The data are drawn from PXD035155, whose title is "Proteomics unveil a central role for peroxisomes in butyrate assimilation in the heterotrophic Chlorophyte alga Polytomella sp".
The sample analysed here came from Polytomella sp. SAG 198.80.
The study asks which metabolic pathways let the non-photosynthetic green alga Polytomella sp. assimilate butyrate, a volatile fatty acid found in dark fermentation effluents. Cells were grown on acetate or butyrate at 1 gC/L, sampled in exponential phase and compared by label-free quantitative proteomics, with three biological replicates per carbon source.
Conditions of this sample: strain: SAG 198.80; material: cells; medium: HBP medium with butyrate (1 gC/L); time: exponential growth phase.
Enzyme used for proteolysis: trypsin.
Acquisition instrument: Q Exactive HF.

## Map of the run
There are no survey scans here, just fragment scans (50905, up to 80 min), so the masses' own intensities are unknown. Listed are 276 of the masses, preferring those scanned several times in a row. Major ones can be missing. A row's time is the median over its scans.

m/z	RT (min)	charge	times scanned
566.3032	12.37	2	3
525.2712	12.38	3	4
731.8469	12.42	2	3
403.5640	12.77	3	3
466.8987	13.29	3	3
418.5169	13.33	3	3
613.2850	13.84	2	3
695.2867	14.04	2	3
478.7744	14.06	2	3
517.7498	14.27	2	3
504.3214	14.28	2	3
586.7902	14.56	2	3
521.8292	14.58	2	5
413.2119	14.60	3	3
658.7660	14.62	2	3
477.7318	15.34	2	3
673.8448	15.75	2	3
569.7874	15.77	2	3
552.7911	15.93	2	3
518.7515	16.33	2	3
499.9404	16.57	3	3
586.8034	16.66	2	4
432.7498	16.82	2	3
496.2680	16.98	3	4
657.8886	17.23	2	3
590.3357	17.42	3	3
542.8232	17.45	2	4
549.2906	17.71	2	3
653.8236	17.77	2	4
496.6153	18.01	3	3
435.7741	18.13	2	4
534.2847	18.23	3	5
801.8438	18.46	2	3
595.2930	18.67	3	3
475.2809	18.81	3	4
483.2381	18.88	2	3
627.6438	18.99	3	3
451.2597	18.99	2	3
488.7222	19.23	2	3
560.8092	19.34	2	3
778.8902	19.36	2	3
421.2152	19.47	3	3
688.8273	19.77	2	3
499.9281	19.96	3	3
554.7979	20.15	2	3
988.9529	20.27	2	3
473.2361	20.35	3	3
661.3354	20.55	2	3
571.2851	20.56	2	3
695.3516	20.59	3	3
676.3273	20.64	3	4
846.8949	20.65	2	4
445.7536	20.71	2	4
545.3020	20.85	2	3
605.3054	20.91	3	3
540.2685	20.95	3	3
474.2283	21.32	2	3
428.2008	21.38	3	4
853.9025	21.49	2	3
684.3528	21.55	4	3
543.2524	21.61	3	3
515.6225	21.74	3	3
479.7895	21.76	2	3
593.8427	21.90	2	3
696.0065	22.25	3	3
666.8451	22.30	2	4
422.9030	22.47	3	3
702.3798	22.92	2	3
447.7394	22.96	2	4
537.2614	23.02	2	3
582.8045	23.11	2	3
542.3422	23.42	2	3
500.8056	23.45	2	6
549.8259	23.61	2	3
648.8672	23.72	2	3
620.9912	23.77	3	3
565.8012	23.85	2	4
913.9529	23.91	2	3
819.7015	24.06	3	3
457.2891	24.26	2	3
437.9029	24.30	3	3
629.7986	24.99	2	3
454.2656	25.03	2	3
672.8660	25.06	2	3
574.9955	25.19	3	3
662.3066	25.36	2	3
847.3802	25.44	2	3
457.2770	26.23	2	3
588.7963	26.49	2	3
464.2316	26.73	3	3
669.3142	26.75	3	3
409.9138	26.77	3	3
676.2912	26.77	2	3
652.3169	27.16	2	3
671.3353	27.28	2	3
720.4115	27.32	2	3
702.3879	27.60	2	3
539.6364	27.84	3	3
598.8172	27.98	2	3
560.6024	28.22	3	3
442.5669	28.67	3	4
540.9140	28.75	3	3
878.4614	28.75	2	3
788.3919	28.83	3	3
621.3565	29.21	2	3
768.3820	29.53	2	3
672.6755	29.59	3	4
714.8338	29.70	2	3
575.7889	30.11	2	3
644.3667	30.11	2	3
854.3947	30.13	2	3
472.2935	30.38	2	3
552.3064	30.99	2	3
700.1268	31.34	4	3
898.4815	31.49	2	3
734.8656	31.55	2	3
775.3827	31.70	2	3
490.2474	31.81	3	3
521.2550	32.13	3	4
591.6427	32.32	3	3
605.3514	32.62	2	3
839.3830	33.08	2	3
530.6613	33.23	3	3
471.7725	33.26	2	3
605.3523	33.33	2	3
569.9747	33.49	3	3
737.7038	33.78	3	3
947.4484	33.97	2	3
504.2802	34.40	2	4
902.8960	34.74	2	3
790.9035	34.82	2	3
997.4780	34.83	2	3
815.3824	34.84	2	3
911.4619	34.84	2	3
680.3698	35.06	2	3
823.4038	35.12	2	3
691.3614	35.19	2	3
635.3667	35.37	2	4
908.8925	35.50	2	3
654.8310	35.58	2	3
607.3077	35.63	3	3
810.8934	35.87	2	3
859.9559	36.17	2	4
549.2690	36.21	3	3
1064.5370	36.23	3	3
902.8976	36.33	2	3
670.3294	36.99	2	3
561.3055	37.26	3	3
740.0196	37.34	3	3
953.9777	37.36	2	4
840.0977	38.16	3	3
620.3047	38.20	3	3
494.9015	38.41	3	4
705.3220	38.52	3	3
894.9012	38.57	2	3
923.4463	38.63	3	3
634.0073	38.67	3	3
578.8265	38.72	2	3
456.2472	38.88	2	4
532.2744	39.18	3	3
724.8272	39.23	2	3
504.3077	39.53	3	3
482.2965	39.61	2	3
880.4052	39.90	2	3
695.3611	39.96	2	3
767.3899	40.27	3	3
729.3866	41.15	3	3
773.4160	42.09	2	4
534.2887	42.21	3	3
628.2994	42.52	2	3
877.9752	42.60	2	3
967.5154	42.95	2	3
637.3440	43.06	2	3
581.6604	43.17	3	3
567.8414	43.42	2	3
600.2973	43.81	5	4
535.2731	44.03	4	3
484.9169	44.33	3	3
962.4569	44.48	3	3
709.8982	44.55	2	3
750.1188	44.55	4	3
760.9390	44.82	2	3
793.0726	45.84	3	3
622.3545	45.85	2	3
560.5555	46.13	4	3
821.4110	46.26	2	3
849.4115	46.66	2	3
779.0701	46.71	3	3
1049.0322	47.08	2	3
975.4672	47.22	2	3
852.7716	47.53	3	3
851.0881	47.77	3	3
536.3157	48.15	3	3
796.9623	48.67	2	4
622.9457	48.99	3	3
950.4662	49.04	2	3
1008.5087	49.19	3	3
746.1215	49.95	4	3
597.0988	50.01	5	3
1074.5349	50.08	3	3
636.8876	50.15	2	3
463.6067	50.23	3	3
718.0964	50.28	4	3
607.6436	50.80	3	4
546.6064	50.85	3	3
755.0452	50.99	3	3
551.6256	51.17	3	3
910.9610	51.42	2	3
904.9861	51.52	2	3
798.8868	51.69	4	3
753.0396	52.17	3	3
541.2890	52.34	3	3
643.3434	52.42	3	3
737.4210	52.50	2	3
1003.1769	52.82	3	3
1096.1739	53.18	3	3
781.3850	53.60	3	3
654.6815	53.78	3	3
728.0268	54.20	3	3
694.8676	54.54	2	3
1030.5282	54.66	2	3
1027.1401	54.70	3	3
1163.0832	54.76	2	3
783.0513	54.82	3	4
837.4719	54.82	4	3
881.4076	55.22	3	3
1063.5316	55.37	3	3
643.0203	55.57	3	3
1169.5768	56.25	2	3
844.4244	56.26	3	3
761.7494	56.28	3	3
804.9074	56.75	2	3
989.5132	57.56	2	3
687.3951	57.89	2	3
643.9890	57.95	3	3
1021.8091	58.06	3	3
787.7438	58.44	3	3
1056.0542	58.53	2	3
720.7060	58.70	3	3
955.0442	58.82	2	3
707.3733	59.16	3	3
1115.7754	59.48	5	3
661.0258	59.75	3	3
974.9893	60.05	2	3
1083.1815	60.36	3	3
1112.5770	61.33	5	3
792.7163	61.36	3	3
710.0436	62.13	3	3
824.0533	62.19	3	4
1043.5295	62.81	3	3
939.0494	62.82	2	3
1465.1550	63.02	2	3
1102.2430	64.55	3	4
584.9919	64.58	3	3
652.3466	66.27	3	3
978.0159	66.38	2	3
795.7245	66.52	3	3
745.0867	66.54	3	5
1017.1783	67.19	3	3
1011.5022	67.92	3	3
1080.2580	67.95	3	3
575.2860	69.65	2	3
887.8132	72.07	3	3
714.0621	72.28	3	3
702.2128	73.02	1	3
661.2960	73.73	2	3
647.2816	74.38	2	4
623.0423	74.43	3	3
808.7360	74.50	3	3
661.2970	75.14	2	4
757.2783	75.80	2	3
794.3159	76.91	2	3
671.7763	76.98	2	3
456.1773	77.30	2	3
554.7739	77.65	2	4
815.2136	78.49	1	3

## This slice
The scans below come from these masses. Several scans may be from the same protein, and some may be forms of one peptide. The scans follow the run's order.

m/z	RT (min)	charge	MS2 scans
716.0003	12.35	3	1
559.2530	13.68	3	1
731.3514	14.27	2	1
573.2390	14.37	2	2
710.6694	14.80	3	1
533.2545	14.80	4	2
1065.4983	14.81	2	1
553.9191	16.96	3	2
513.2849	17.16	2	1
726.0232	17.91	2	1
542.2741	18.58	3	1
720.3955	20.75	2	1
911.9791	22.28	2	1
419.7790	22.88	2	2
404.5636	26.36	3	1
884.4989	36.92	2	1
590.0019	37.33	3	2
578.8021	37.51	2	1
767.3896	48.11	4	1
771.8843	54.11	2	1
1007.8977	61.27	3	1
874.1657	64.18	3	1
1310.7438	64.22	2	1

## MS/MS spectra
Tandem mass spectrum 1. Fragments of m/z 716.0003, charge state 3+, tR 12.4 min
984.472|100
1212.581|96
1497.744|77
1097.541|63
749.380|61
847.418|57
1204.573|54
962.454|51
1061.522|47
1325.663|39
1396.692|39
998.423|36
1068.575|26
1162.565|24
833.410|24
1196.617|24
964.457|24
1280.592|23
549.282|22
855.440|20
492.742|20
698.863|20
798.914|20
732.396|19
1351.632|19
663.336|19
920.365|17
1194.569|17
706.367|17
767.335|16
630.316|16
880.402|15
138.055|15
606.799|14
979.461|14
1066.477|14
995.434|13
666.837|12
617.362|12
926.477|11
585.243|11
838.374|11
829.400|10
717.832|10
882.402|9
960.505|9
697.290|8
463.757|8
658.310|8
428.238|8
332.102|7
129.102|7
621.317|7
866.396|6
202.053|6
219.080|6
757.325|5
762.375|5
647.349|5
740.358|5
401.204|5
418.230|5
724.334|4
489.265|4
Interpretation: AM(ox)GC(cam)NVTAIDIHDDKAAEAK - 0.99
Source protein: Alcohol dehydrogenase-like C-terminal domain-containing protein (PPAR00522_LOCUS15429, A0A7S0V6N0, Polytomella parva)
Peak assignments: 129.10 (y1-H2O), 219.08 (b2), 332.10 (int. GC(cam)N), 401.20 (y4-NH3), 418.23 (y4), 489.27 (y5), 492.74 (y9++), 549.28 (y10++), 585.24 (b6-CH4SO), 606.80 (y11++), 617.36 (y6), 663.34 (y12++), 698.86 (y13++), 732.40 (y7), 749.38 (y14++), 757.33 (b8-CH4SO), 798.91 (y15++), 829.40 (y8-H2O), 847.42 (y8), 964.46 (y18++), 984.47 (y9), 1097.54 (y10), 1194.57 (y11-H2O), 1212.58 (y11), 1325.66 (y12), 1396.69 (y13), 1497.74 (y14)

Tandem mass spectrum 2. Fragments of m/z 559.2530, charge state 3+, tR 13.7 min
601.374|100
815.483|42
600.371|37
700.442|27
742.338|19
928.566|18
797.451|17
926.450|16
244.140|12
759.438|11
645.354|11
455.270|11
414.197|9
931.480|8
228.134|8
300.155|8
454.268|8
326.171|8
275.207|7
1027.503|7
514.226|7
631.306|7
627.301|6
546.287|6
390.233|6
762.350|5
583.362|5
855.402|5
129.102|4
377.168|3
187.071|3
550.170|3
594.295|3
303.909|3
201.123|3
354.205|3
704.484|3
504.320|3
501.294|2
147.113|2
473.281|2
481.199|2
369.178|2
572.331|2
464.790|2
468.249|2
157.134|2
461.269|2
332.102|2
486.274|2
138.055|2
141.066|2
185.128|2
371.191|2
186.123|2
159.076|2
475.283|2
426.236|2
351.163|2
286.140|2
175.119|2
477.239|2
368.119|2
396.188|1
Compared with scan 1, this peptide measures about 470.24 Da lighter. Moved by the same mass: that scan's y8 to 377.17 (y3 here), y9 to 514.23 (y4 here), y10 to 627.30 (y5 here), y11 to 742.34 (y6 here), y13 to 926.45 (y8 here).
Interpretation: AM(ox)GC(cam)NVTAIDIHDDK - 0.90
Source protein: Alcohol dehydrogenase-like C-terminal domain-containing protein (PPAR00522_LOCUS15429, A0A7S0V6N0, Polytomella parva)
Peak assignments: 129.10 (y1-H2O), 147.11 (y1), 377.17 (y3), 514.23 (y4), 550.17 (b5), 627.30 (y5), 742.34 (y6), 926.45 (y8), 1027.50 (y9)

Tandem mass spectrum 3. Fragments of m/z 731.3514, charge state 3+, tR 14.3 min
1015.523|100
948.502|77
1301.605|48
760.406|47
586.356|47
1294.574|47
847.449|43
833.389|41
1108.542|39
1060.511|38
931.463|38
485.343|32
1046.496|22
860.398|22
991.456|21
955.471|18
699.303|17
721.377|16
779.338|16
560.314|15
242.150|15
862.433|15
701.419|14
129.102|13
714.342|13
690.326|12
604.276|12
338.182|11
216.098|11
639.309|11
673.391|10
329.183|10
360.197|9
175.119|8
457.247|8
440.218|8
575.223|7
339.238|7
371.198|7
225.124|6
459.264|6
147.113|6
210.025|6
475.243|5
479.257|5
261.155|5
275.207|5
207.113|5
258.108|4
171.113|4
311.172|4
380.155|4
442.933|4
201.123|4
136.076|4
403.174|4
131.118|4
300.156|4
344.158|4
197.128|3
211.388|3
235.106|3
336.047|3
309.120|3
Interpretation: IQSQLQEASM(ox)EDDDTPLKK - 0.99
Source protein: P-type Ca(2+) transporter (PPAR00522_LOCUS7380, A0A7S0UWQ2, Polytomella parva)
Peak assignments: 129.10 (y1-H2O), 147.11 (y1), 225.12 (b2-NH3), 242.15 (b2), 275.21 (y2), 311.17 (b3-H2O), 329.18 (b3), 339.24 (int. PLK), 344.16 (int. QSQ), 440.22 (b4-NH3), 457.25 (b4), 485.34 (y4), 604.28 (y10++), 701.42 (y6), 931.46 (y8), 1060.51 (y9), 1294.57 (y11)

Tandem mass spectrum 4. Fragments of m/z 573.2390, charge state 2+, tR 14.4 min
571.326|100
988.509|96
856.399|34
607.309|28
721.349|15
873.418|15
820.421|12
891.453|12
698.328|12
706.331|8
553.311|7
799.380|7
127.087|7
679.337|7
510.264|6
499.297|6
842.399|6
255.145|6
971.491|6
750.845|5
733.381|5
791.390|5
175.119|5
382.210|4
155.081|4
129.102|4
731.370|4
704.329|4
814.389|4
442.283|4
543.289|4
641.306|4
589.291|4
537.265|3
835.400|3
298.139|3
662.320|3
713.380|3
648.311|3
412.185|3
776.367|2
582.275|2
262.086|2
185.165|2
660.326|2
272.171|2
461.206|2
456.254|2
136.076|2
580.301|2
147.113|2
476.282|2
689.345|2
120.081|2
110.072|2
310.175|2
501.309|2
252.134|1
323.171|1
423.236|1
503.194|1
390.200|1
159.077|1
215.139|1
Interpretation: C(cam)EGTGMSFTR - 0.90
Source protein: Uncharacterized protein (PPAR00522_LOCUS6461, A0A7S0URQ0, Polytomella parva)
Peak assignments: 120.08 (immonium F), 175.12 (y1), 262.09 (a2), 423.24 (y3), 510.26 (y4), 641.31 (y5), 698.33 (y6), 799.38 (y7), 856.40 (y8)

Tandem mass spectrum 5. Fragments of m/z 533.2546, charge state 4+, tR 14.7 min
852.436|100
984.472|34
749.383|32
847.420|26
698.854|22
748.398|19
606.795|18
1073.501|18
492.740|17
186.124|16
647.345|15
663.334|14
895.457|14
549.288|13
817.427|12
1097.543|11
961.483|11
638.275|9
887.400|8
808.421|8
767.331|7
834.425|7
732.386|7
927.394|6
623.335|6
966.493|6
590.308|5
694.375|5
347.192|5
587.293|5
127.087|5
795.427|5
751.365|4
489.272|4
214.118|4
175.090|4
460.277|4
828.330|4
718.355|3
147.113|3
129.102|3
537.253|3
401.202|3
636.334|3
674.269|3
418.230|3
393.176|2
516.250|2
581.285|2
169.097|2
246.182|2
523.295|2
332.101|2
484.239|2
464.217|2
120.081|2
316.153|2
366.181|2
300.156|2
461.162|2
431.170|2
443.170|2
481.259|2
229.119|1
Relative to scan 1, the neutral mass is about 15.99 Da lighter. Recurring here: that scan's y9, y9++, y10, y10++, y11++, y12++, y13++ and y14++.
Interpretation: AMGC(cam)NVTAIDIHDDKAAEAK - 0.99
Source protein: Alcohol dehydrogenase-like C-terminal domain-containing protein (PPAR00522_LOCUS15429, A0A7S0V6N0, Polytomella parva)
Peak assignments: 129.10 (y1-H2O), 147.11 (y1), 175.09 (a2), 300.16 (int. AID), 332.10 (int. GC(cam)N), 347.19 (y3), 401.20 (y4-NH3), 418.23 (y4), 431.17 (int. GC(cam)NV), 489.27 (y5), 492.74 (y9++), 549.29 (y10++), 606.80 (y11++), 663.33 (y12++), 698.85 (y13++), 732.39 (y7), 749.38 (y14++), 847.42 (y8), 984.47 (y9), 1097.54 (y10)

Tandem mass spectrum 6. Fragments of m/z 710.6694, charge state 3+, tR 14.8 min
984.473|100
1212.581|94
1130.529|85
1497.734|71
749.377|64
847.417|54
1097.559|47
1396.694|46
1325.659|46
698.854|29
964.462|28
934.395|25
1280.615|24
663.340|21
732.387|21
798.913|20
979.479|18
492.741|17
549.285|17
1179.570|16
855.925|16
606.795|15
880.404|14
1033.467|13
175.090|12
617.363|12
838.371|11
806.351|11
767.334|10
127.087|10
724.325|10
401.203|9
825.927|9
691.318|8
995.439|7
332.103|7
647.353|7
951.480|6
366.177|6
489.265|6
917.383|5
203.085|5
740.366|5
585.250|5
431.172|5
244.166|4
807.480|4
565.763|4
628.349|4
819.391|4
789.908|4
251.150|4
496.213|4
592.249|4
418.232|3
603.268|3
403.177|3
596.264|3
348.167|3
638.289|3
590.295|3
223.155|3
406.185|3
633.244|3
The same neutral mass as scan 5, in a different charge state and at about the same time. Shared peaks include scan 5's y9, y9++, y10, y10++, y11++, y12++, y13++ and y14++.
Interpretation: AMGC(cam)NVTAIDIHDDKAAEAK - 0.99
Source protein: Alcohol dehydrogenase-like C-terminal domain-containing protein (PPAR00522_LOCUS15429, A0A7S0V6N0, Polytomella parva)
Peak assignments: 175.09 (a2), 203.09 (b2), 223.16 (int. IH-CO), 251.15 (int. IH), 332.10 (int. GC(cam)N), 366.18 (int. DIH), 401.20 (y4-NH3), 418.23 (y4), 431.17 (int. GC(cam)NV), 489.27 (y5), 492.74 (y9++), 496.21 (int. HDDK), 549.29 (y10++), 606.80 (y11++), 617.36 (y6), 633.24 (b6), 663.34 (y12++), 698.85 (y13++), 732.39 (y7), 740.37 (y14-H2O++), 749.38 (y14++), 789.91 (y15-H2O++), 798.91 (y15++), 847.42 (y8), 855.93 (y16++), 964.46 (y18++), 984.47 (y9), 1097.56 (y10), 1212.58 (y11), 1325.66 (y12), 1396.69 (y13), 1497.73 (y14)
Further peaks fit a co-eluting peptide: YQPVQDVADAC(cam)R/2 at m/z 711.33, with 406.19 (y3), 592.25 (y5), 691.32 (y6), 1033.47 (y9), 1130.53 (y10)

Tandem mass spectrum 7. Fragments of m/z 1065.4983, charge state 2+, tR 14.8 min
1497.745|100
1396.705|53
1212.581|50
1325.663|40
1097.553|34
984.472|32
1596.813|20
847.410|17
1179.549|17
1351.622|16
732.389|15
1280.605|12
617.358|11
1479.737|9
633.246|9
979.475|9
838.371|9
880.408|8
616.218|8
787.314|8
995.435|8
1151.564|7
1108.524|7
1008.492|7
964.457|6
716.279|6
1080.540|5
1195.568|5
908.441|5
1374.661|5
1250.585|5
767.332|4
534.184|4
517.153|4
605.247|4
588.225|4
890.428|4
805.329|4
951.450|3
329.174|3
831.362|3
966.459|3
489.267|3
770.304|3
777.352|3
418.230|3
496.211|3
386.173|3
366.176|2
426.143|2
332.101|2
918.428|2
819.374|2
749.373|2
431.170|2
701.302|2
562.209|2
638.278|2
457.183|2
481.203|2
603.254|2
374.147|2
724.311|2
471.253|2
The same neutral mass as scan 6, in a different charge state and at about the same time. The peaks in common include that scan's y9, y10, y11, y12, y13, y14, y14++ and y18++.
Interpretation: AMGC(cam)NVTAIDIHDDKAAEAK - 0.99
Source protein: Alcohol dehydrogenase-like C-terminal domain-containing protein (PPAR00522_LOCUS15429, A0A7S0V6N0, Polytomella parva)
Peak assignments: 332.10 (int. GC(cam)N), 366.18 (int. DIH), 374.15 (int. C(cam)NV), 418.23 (y4), 431.17 (int. GC(cam)NV), 471.25 (y5-H2O), 481.20 (int. DIHD), 489.27 (y5), 496.21 (int. HDDK), 517.15 (b5-NH3), 534.18 (b5), 605.25 (a6), 616.22 (b6-NH3), 617.36 (y6), 633.25 (b6), 716.28 (b7-H2O), 732.39 (y7), 749.37 (y14++), 787.31 (b8-H2O), 805.33 (b8), 847.41 (y8), 964.46 (y18++), 966.46 (y9-H2O), 984.47 (y9), 1080.54 (y10-NH3), 1097.55 (y10), 1195.57 (y11-NH3), 1212.58 (y11), 1325.66 (y12), 1396.71 (y13), 1479.74 (y14-H2O), 1497.75 (y14), 1596.81 (y15)

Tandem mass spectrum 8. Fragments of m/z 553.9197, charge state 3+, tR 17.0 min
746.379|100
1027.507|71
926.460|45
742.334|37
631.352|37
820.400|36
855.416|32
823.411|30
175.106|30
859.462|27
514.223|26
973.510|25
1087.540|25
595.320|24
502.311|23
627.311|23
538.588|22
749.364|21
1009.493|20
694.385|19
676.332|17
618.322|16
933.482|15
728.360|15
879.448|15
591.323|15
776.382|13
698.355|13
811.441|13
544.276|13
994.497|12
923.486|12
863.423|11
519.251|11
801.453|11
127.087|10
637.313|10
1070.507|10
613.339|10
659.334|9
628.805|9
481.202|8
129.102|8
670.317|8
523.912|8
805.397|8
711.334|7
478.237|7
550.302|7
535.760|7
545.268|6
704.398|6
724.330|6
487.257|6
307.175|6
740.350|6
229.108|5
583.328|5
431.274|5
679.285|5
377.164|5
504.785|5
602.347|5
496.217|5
Against scan 2, the neutral mass is about 16.00 Da lighter. The peaks in common include that scan's y3, y4, y5, y6, y8 and y9.
Interpretation: AMGC(cam)NVTAIDIHDDK - 0.99
Source protein: Alcohol dehydrogenase-like C-terminal domain-containing protein (PPAR00522_LOCUS15429, A0A7S0V6N0, Polytomella parva)
Peak assignments: 129.10 (y1-H2O), 377.16 (y3), 481.20 (int. DIHD), 496.22 (y4-H2O), 514.22 (y4), 627.31 (y5), 724.33 (y6-H2O), 742.33 (y6), 855.42 (y7), 926.46 (y8), 1009.49 (y9-H2O), 1027.51 (y9)

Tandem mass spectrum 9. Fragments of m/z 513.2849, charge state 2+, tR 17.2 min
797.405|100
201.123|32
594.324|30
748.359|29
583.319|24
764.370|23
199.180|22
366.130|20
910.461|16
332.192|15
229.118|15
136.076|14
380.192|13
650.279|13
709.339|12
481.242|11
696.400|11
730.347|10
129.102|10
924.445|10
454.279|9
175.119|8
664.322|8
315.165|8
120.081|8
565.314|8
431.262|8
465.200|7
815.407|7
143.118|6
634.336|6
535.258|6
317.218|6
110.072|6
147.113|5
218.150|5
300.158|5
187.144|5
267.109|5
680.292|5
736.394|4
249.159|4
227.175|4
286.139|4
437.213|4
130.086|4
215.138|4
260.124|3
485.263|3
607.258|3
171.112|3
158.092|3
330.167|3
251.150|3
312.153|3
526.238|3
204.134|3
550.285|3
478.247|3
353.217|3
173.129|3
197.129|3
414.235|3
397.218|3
Interpretation: DITIEHLGK - 0.99
Source protein: Uncharacterized protein (PPAR00522_LOCUS6461, A0A7S0URQ0, Polytomella parva)
Peak assignments: 110.07 (immonium H), 129.10 (y1-H2O), 130.09 (y1-NH3), 147.11 (y1), 201.12 (a2), 204.13 (y2), 229.12 (b2), 312.15 (b3-H2O), 317.22 (y3), 330.17 (b3), 380.19 (int. IEH), 437.21 (int. EHLG), 454.28 (y4), 481.24 (int. TIEH), 565.31 (y5-H2O), 583.32 (y5), 696.40 (y6)

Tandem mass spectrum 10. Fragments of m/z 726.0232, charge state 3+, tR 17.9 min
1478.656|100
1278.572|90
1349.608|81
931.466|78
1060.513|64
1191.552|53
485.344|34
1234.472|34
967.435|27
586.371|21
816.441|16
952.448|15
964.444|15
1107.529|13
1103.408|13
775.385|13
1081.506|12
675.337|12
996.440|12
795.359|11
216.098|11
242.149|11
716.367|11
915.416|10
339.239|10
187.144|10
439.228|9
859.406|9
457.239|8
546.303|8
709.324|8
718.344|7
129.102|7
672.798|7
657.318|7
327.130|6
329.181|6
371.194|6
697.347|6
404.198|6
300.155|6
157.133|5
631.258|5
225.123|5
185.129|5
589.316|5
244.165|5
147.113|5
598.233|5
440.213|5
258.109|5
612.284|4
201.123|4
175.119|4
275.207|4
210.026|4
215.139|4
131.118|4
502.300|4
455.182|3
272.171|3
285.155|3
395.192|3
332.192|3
Relative to scan 3, this peptide measures about 15.98 Da lighter. The peaks in common include that scan's b2, b3, b4, y1, y2, y4, y8 and y9. Shifted by that mass: that scan's y11 to 1278.57.
Interpretation: IQSQLQEASMEDDDTPLKK - 0.90
Source protein: P-type Ca(2+) transporter (PPAR00522_LOCUS7380, A0A7S0UWQ2, Polytomella parva)
Peak assignments: 129.10 (y1-H2O), 147.11 (y1), 216.10 (int. QS), 225.12 (b2-NH3), 242.15 (b2), 258.11 (int. QE), 275.21 (y2), 329.18 (b3), 339.24 (int. PLK), 371.19 (int. LQE), 439.23 (b4-H2O), 440.21 (b4-NH3), 457.24 (b4), 485.34 (y4), 795.36 (y14-NH3++), 816.44 (y7), 915.42 (y16-H2O++), 931.47 (y8), 1060.51 (y9), 1191.55 (y10), 1278.57 (y11), 1349.61 (y12), 1478.66 (y13)

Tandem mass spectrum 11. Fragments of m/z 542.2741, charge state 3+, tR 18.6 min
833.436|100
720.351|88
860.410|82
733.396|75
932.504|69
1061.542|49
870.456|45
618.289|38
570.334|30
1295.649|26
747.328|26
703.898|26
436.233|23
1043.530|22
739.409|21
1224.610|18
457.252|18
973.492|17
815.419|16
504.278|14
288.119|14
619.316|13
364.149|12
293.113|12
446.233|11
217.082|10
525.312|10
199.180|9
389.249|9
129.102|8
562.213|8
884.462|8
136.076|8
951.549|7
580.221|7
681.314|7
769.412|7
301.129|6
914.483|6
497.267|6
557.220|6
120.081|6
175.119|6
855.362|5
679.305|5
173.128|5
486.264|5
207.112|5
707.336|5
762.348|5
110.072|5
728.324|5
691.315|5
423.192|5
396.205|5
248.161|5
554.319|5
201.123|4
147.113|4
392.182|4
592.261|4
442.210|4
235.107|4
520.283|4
Interpretation: ISEAYEVLTDDNKK - 0.99
Source protein: Uncharacterized protein (PPAR00522_LOCUS6461, A0A7S0URQ0, Polytomella parva)
Peak assignments: 129.10 (y1-H2O), 136.08 (immonium Y), 147.11 (y1), 173.13 (a2), 201.12 (b2), 207.11 (int. AY-CO), 217.08 (int. SE), 235.11 (int. AY), 288.12 (int. SEA), 293.11 (int. YE), 364.15 (int. EAY), 389.25 (y3), 392.18 (int. YEV), 486.26 (y4-H2O), 504.28 (y4), 720.35 (y6), 815.42 (y7-H2O), 833.44 (y7), 932.50 (y8), 1043.53 (y9-H2O), 1061.54 (y9), 1224.61 (y10), 1295.65 (y11)

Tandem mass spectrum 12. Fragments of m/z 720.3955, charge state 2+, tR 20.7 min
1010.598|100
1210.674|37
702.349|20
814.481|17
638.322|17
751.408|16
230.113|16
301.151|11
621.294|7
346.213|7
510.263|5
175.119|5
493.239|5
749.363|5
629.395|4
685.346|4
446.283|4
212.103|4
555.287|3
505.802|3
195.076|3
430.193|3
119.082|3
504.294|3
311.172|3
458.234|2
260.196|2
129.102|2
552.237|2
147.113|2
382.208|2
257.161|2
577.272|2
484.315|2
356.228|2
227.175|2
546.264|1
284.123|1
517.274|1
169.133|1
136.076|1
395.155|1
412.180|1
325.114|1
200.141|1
Interpretation: TQAEPVNAQQILK - 0.99
Source protein: Uncharacterized protein (PPAR00522_LOCUS695, A0A7S0UMR7, Polytomella parva)
Peak assignments: 129.10 (y1-H2O), 147.11 (y1), 212.10 (b2-H2O), 227.18 (int. IL), 230.11 (b2), 260.20 (y2), 284.12 (b3-NH3), 301.15 (b3), 311.17 (int. PVN), 382.21 (int. PVNA), 412.18 (b4-H2O), 430.19 (b4), 484.32 (y4-NH3), 505.80 (y9++), 510.26 (int. PVNAQ), 629.40 (y5), 638.32 (int. PVNAQQ), 814.48 (y7), 1010.60 (y9), 1210.67 (y11)

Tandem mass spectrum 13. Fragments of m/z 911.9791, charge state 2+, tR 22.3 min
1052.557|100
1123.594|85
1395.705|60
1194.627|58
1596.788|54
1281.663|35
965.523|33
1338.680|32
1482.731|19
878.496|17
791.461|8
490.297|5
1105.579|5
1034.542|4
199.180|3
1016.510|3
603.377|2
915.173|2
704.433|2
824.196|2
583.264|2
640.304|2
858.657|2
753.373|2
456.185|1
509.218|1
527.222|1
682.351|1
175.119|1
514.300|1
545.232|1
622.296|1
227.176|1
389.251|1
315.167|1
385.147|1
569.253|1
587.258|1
Interpretation: LLGGSGGSAASSSSTITTLR - 0.99
Source protein: P-type Ca(2+) transporter (PPAR00522_LOCUS7380, A0A7S0UWQ2, Polytomella parva)
Peak assignments: 175.12 (y1), 199.18 (a2), 227.18 (b2), 315.17 (int. LGGS), 389.25 (y3), 490.30 (y4), 603.38 (y5), 682.35 (b9-H2O), 704.43 (y6), 791.46 (y7), 878.50 (y8), 965.52 (y9), 1034.54 (y10-H2O), 1052.56 (y10), 1105.58 (y11-H2O), 1123.59 (y11), 1194.63 (y12), 1281.66 (y13), 1338.68 (y14), 1395.71 (y15), 1482.73 (y16), 1596.79 (y18)

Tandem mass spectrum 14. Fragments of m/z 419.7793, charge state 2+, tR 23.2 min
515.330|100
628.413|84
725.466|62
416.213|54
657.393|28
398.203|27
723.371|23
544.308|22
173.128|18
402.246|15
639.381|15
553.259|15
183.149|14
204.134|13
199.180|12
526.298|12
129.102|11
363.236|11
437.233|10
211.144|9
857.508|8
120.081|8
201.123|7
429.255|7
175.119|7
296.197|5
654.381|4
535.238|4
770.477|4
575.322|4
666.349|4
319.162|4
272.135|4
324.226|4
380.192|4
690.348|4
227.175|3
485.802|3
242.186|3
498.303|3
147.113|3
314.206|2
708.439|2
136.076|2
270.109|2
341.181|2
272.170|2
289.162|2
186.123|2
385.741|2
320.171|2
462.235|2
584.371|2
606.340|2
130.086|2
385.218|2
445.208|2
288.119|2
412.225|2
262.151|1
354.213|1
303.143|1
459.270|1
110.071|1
Interpretation: IPIIINR - 0.99
Source protein: Uncharacterized protein (PPAR00522_LOCUS695, A0A7S0UMR7, Polytomella parva)
Peak assignments: 175.12 (y1), 183.15 (a2), 199.18 (int. II-CO), 211.14 (b2), 227.18 (int. II), 272.14 (y2-NH3), 289.16 (y2), 324.23 (b3), 363.24 (y6++), 385.22 (y3-NH3), 402.25 (y3), 498.30 (y4-NH3), 515.33 (y4), 628.41 (y5), 708.44 (y6-NH3), 725.47 (y6)

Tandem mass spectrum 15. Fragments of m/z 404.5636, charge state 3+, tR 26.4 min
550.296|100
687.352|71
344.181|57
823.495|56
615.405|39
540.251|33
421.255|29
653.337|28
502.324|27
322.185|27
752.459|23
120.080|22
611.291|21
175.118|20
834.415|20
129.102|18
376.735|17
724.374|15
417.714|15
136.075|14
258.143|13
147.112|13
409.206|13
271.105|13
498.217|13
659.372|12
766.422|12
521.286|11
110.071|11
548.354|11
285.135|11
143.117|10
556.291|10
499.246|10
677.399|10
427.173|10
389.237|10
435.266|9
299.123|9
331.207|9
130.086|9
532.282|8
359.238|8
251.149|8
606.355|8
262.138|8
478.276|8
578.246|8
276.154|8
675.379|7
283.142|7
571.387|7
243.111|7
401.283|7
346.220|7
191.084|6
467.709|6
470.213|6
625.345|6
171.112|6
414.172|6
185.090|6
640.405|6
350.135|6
Interpretation: VASMAHLLLEK - 0.99
Source protein: Peptidase M41 domain-containing protein (PPAR00522_LOCUS12545, A0A7S0V0W5, Polytomella parva)
Peak assignments: 110.07 (immonium H), 129.10 (y1-H2O), 130.09 (y1-NH3), 143.12 (a2), 147.11 (y1), 171.11 (b2), 258.14 (b3), 276.15 (y2), 322.19 (int. AHL), 376.74 (y6++), 389.24 (y3), 427.17 (int. SMAH), 435.27 (int. AHLL), 502.32 (y4), 521.29 (y9++), 615.41 (y5), 752.46 (y6), 823.50 (y7)

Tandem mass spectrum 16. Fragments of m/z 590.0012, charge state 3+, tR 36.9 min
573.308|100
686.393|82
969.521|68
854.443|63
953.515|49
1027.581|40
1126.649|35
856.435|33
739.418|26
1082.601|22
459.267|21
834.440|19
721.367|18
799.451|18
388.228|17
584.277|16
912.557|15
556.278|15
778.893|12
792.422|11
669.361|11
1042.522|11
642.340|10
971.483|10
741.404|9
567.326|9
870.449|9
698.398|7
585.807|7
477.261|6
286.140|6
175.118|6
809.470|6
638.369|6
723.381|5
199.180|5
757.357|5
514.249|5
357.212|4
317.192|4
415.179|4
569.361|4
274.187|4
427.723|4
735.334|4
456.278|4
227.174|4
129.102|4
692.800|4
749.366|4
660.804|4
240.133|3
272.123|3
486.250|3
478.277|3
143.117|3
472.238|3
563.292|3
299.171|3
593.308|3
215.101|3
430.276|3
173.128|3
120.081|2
Interpretation: VADVEKVDLIINAAAAR - 0.99
Source protein: Alcohol dehydrogenase-like C-terminal domain-containing protein (PPAR00522_LOCUS15429, A0A7S0V6N0, Polytomella parva)
Peak assignments: 143.12 (a2), 175.12 (y1), 199.18 (int. LI-CO), 215.10 (int. DV), 227.17 (int. LI), 286.14 (b3), 299.17 (int. INA), 317.19 (y3), 357.21 (int. VEK), 388.23 (y4), 415.18 (int. ADVE), 456.28 (int. VEKV), 459.27 (y5), 472.24 (int. DVEK), 486.25 (a5), 514.25 (b5), 556.28 (y6-NH3), 573.31 (y6), 642.34 (b6), 669.36 (y7-NH3), 686.39 (y7), 741.40 (b7), 799.45 (y15++), 856.44 (b8), 912.56 (y9), 969.52 (b9), 1027.58 (y10), 1082.60 (b10), 1126.65 (y11)

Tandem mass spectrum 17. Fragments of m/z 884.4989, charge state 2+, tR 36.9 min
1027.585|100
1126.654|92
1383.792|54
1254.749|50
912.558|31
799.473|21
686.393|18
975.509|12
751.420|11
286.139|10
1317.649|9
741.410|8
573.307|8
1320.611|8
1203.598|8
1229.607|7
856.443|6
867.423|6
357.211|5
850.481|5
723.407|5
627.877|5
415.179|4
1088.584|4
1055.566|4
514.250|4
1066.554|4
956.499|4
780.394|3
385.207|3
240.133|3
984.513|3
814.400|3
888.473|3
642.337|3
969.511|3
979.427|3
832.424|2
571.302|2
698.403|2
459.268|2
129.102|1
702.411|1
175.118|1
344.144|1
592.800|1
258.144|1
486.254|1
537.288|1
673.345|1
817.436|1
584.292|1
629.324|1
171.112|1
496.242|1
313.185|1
The same neutral mass as scan 16, in a different charge state and at about the same time. Recurring here: scan 16's b8, y1, y5, y6, y7, y9, y10 and y11.
Interpretation: VADVEKVDLIINAAAAR - 0.99
Source protein: Alcohol dehydrogenase-like C-terminal domain-containing protein (PPAR00522_LOCUS15429, A0A7S0V6N0, Polytomella parva)
Peak assignments: 171.11 (b2), 175.12 (y1), 258.14 (a3), 286.14 (b3), 344.14 (int. DVE), 357.21 (a4), 385.21 (b4), 415.18 (int. ADVE), 459.27 (y5), 486.25 (a5), 496.24 (b5-H2O), 514.25 (b5), 573.31 (y6), 627.88 (y12++), 642.34 (b6), 686.39 (y7), 723.41 (b7-H2O), 741.41 (b7), 799.47 (y8), 856.44 (b8), 912.56 (y9), 1027.59 (y10), 1126.65 (y11), 1254.75 (y12), 1383.79 (y13)

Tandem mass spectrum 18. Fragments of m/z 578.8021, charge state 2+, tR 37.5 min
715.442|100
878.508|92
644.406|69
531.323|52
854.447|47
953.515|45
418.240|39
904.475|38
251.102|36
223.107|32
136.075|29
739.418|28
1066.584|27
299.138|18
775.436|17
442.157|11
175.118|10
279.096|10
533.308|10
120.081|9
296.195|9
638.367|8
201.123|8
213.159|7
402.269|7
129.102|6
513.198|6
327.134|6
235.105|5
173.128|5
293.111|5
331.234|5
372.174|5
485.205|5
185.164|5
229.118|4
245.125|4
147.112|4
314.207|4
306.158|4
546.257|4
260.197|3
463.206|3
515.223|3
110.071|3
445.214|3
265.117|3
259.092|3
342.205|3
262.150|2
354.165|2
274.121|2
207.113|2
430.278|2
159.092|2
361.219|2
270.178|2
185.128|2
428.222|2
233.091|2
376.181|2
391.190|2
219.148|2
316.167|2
Interpretation: DYYALLGVSR - 0.99
Source protein: Uncharacterized protein (PPAR00522_LOCUS6461, A0A7S0URQ0, Polytomella parva)
Peak assignments: 136.08 (immonium Y), 175.12 (y1), 185.13 (int. AL), 207.11 (int. YA-CO), 235.11 (int. YA), 245.13 (y2-NH3), 251.10 (a2), 262.15 (y2), 270.18 (int. LGV), 279.10 (b2), 299.14 (int. YY-CO), 327.13 (int. YY), 361.22 (y3), 418.24 (y4), 442.16 (b3), 513.20 (b4), 531.32 (y5), 644.41 (y6), 715.44 (y7), 878.51 (y8)

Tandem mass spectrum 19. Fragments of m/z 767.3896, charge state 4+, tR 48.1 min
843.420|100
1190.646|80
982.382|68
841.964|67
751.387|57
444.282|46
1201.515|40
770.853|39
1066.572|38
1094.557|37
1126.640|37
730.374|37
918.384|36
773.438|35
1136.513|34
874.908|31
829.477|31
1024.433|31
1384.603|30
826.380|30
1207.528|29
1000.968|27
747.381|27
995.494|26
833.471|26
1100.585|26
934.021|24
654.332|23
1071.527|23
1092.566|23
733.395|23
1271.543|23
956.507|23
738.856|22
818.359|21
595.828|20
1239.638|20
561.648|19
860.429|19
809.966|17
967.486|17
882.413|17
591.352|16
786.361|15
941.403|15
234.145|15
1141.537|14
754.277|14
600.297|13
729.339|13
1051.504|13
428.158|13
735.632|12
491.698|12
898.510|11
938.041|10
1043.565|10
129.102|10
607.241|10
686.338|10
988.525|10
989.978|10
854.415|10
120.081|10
Interpretation: KDMTDM(diox)LDFAALHNIKPM(ox)IELFPLSK - 0.45; else KDM(diox)TDMLDFAALHNIKPM(ox)IELFPLSK - 0.45; else something unlisted - 0.10
Source protein: Alcohol dehydrogenase-like C-terminal domain-containing protein (PPAR00522_LOCUS15429, A0A7S0V6N0, Polytomella parva)
Peak assignments for the first candidate: 120.08 (immonium F), 129.10 (y1-H2O), 234.15 (y2), 444.28 (y4), 491.70 (b8++), 561.65 (y14+++), 591.35 (y5), 595.83 (y10++), 751.39 (prec-CH4SO++++), 754.28 (b6), 773.44 (y13++), 809.97 (y14-CH4SO++), 818.36 (b14++), 833.47 (y7), 841.96 (y14++), 874.91 (b15++), 898.51 (y15++), 934.02 (y16++), 982.38 (b8), 1100.59 (y19++), 1190.65 (y10), 1271.54 (b11), 1384.60 (b12)

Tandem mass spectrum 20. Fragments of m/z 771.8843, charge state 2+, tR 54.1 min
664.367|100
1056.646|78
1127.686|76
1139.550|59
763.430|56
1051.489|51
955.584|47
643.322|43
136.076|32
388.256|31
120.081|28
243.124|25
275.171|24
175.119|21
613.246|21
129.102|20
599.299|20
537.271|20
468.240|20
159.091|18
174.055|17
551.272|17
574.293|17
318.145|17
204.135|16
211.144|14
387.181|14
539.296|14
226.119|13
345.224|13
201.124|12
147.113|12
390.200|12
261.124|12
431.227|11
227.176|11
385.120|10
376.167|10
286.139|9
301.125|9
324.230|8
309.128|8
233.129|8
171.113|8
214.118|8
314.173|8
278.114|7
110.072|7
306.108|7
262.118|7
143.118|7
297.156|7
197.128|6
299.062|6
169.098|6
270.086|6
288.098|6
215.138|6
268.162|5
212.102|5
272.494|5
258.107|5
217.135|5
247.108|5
Interpretation: no peptide assigned

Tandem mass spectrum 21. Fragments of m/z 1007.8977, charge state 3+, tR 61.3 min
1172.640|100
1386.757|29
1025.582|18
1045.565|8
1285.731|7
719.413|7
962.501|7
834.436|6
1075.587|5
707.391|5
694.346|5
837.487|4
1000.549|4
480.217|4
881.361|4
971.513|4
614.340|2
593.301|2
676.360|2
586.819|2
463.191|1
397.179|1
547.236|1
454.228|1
Interpretation: TDGKLVQIGIPGGNATITLPLQDIVFGQR - 0.90
Source protein: Alcohol dehydrogenase-like C-terminal domain-containing protein (PPAR00522_LOCUS15429, A0A7S0V6N0, Polytomella parva)
Peak assignments: 397.18 (int. PGGNA), 454.23 (int. PLQD), 586.82 (y10++), 614.34 (b6), 719.41 (y6), 834.44 (y7), 837.49 (b8-H2O), 962.50 (y8), 1025.58 (b10), 1075.59 (y9), 1172.64 (y10), 1285.73 (y11), 1386.76 (y12)

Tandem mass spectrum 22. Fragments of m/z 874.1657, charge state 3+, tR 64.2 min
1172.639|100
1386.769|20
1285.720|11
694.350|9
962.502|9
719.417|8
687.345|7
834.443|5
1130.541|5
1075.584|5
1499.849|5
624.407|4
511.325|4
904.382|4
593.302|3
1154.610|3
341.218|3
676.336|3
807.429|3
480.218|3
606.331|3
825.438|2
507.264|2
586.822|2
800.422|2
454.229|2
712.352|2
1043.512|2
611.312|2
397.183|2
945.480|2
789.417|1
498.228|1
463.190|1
Against scan 21, this peptide measures about 401.20 Da lighter. Shared peaks include scan 21's y6, y7, y8, y9, y10, y10++, y11 and y12.
Interpretation: LVQIGIPGGNATITLPLQDIVFGQR - 0.99
Source protein: Alcohol dehydrogenase-like C-terminal domain-containing protein (PPAR00522_LOCUS15429, A0A7S0V6N0, Polytomella parva)
Peak assignments: 341.22 (b3), 397.18 (int. PGGNA), 454.23 (int. PLQD), 498.23 (int. PGGNAT), 507.26 (y4), 511.33 (b5), 586.82 (y10++), 606.33 (y5), 624.41 (b6), 719.42 (y6), 834.44 (y7), 945.48 (y8-NH3), 962.50 (y8), 1075.58 (y9), 1172.64 (y10), 1285.72 (y11), 1386.77 (y12), 1499.85 (y13)
Further peaks fit a co-eluting peptide: YPQEWAEFSQLISNELPAGWEK/3 at m/z 874.76, with 687.35 (y6), 800.42 (y7), 904.38 (b7), 1043.51 (y9), 1130.54 (y10)

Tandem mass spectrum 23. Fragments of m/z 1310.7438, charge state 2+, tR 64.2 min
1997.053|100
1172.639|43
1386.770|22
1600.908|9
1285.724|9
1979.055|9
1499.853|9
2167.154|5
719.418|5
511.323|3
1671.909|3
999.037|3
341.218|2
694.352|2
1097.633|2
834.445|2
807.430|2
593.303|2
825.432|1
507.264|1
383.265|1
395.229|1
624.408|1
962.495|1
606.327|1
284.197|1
The same neutral mass as scan 22, in a different charge state and at about the same time. Shared peaks include that scan's y5, y6, y7, y8, y10, y11, y12 and y13.
Interpretation: LVQIGIPGGNATITLPLQDIVFGQR - 0.99
Source protein: Alcohol dehydrogenase-like C-terminal domain-containing protein (PPAR00522_LOCUS15429, A0A7S0V6N0, Polytomella parva)
Peak assignments: 284.20 (int. IGI), 341.22 (b3), 507.26 (y4), 511.32 (b5), 606.33 (y5), 624.41 (b6), 719.42 (y6), 834.45 (y7), 962.50 (y8), 999.04 (y19++), 1172.64 (y10), 1285.72 (y11), 1386.77 (y12), 1499.85 (y13), 1600.91 (y14), 1979.06 (y19-H2O), 1997.05 (y19), 2167.15 (y21)

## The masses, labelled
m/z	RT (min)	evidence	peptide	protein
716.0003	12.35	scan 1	AM(ox)GC(cam)NVTAIDIHDDKAAEAK	Alcohol dehydrogenase-like C-terminal domain-containing protein (A0A7S0V6N0)
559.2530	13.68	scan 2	AM(ox)GC(cam)NVTAIDIHDDK	Alcohol dehydrogenase-like C-terminal domain-containing protein (A0A7S0V6N0)
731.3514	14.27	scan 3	IQSQLQEASM(ox)EDDDTPLKK	P-type Ca(2+) transporter (A0A7S0UWQ2)
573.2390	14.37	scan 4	C(cam)EGTGMSFTR	Uncharacterized protein (A0A7S0URQ0)
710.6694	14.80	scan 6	AMGC(cam)NVTAIDIHDDKAAEAK	Alcohol dehydrogenase-like C-terminal domain-containing protein (A0A7S0V6N0)
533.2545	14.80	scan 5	AMGC(cam)NVTAIDIHDDKAAEAK	Alcohol dehydrogenase-like C-terminal domain-containing protein (A0A7S0V6N0)
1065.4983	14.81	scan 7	AMGC(cam)NVTAIDIHDDKAAEAK	Alcohol dehydrogenase-like C-terminal domain-containing protein (A0A7S0V6N0)
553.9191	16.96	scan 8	AMGC(cam)NVTAIDIHDDK	Alcohol dehydrogenase-like C-terminal domain-containing protein (A0A7S0V6N0)
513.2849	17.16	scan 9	DITIEHLGK	Uncharacterized protein (A0A7S0URQ0)
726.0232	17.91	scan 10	IQSQLQEASMEDDDTPLKK	P-type Ca(2+) transporter (A0A7S0UWQ2)
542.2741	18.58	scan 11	ISEAYEVLTDDNKK	Uncharacterized protein (A0A7S0URQ0)
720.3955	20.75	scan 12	TQAEPVNAQQILK	Uncharacterized protein (A0A7S0UMR7)
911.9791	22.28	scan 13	LLGGSGGSAASSSSTITTLR	P-type Ca(2+) transporter (A0A7S0UWQ2)
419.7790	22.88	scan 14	IPIIINR	Uncharacterized protein (A0A7S0UMR7)
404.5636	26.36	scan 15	VASMAHLLLEK	Peptidase M41 domain-containing protein (A0A7S0V0W5)
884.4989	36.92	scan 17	VADVEKVDLIINAAAAR	Alcohol dehydrogenase-like C-terminal domain-containing protein (A0A7S0V6N0)
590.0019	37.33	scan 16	VADVEKVDLIINAAAAR	Alcohol dehydrogenase-like C-terminal domain-containing protein (A0A7S0V6N0)
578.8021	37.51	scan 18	DYYALLGVSR	Uncharacterized protein (A0A7S0URQ0)
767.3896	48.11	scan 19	KDMTDM(diox)LDFAALHNIKPM(ox)IELFPLSK (site uncertain)	Alcohol dehydrogenase-like C-terminal domain-containing protein (A0A7S0V6N0)
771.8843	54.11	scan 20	no label	-
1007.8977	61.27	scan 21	TDGKLVQIGIPGGNATITLPLQDIVFGQR	Alcohol dehydrogenase-like C-terminal domain-containing protein (A0A7S0V6N0)
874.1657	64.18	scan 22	LVQIGIPGGNATITLPLQDIVFGQR	Alcohol dehydrogenase-like C-terminal domain-containing protein (A0A7S0V6N0)
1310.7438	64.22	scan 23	LVQIGIPGGNATITLPLQDIVFGQR	Alcohol dehydrogenase-like C-terminal domain-containing protein (A0A7S0V6N0)

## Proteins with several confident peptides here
- Scans 1, 2, 5, 6, 7, 8, 16, 17, 19, 21, 22 and 23: 6 peptides of Alcohol dehydrogenase-like C-terminal domain-containing protein (PPAR00522_LOCUS15429, A0A7S0V6N0, Polytomella parva). These scans cover residues 9-28, 46-62, 74-102 and 113-138 of its 140 residues.
- Scans 3, 10 and 13: 2 peptides of P-type Ca(2+) transporter (PPAR00522_LOCUS7380, A0A7S0UWQ2, Polytomella parva). These scans cover residues 240-258 and 566-585 of its 1224 residues.
- Scans 4, 9, 11 and 18: 4 peptides of Uncharacterized protein (PPAR00522_LOCUS6461, A0A7S0URQ0, Polytomella parva). These scans cover residues 64-73, 108-121, 200-208 and 255-264 of its 431 residues.
- Scans 12 and 14: 2 peptides of Uncharacterized protein (PPAR00522_LOCUS695, A0A7S0UMR7, Polytomella parva). These scans cover residues 128-140 and 231-237 of its 257 residues.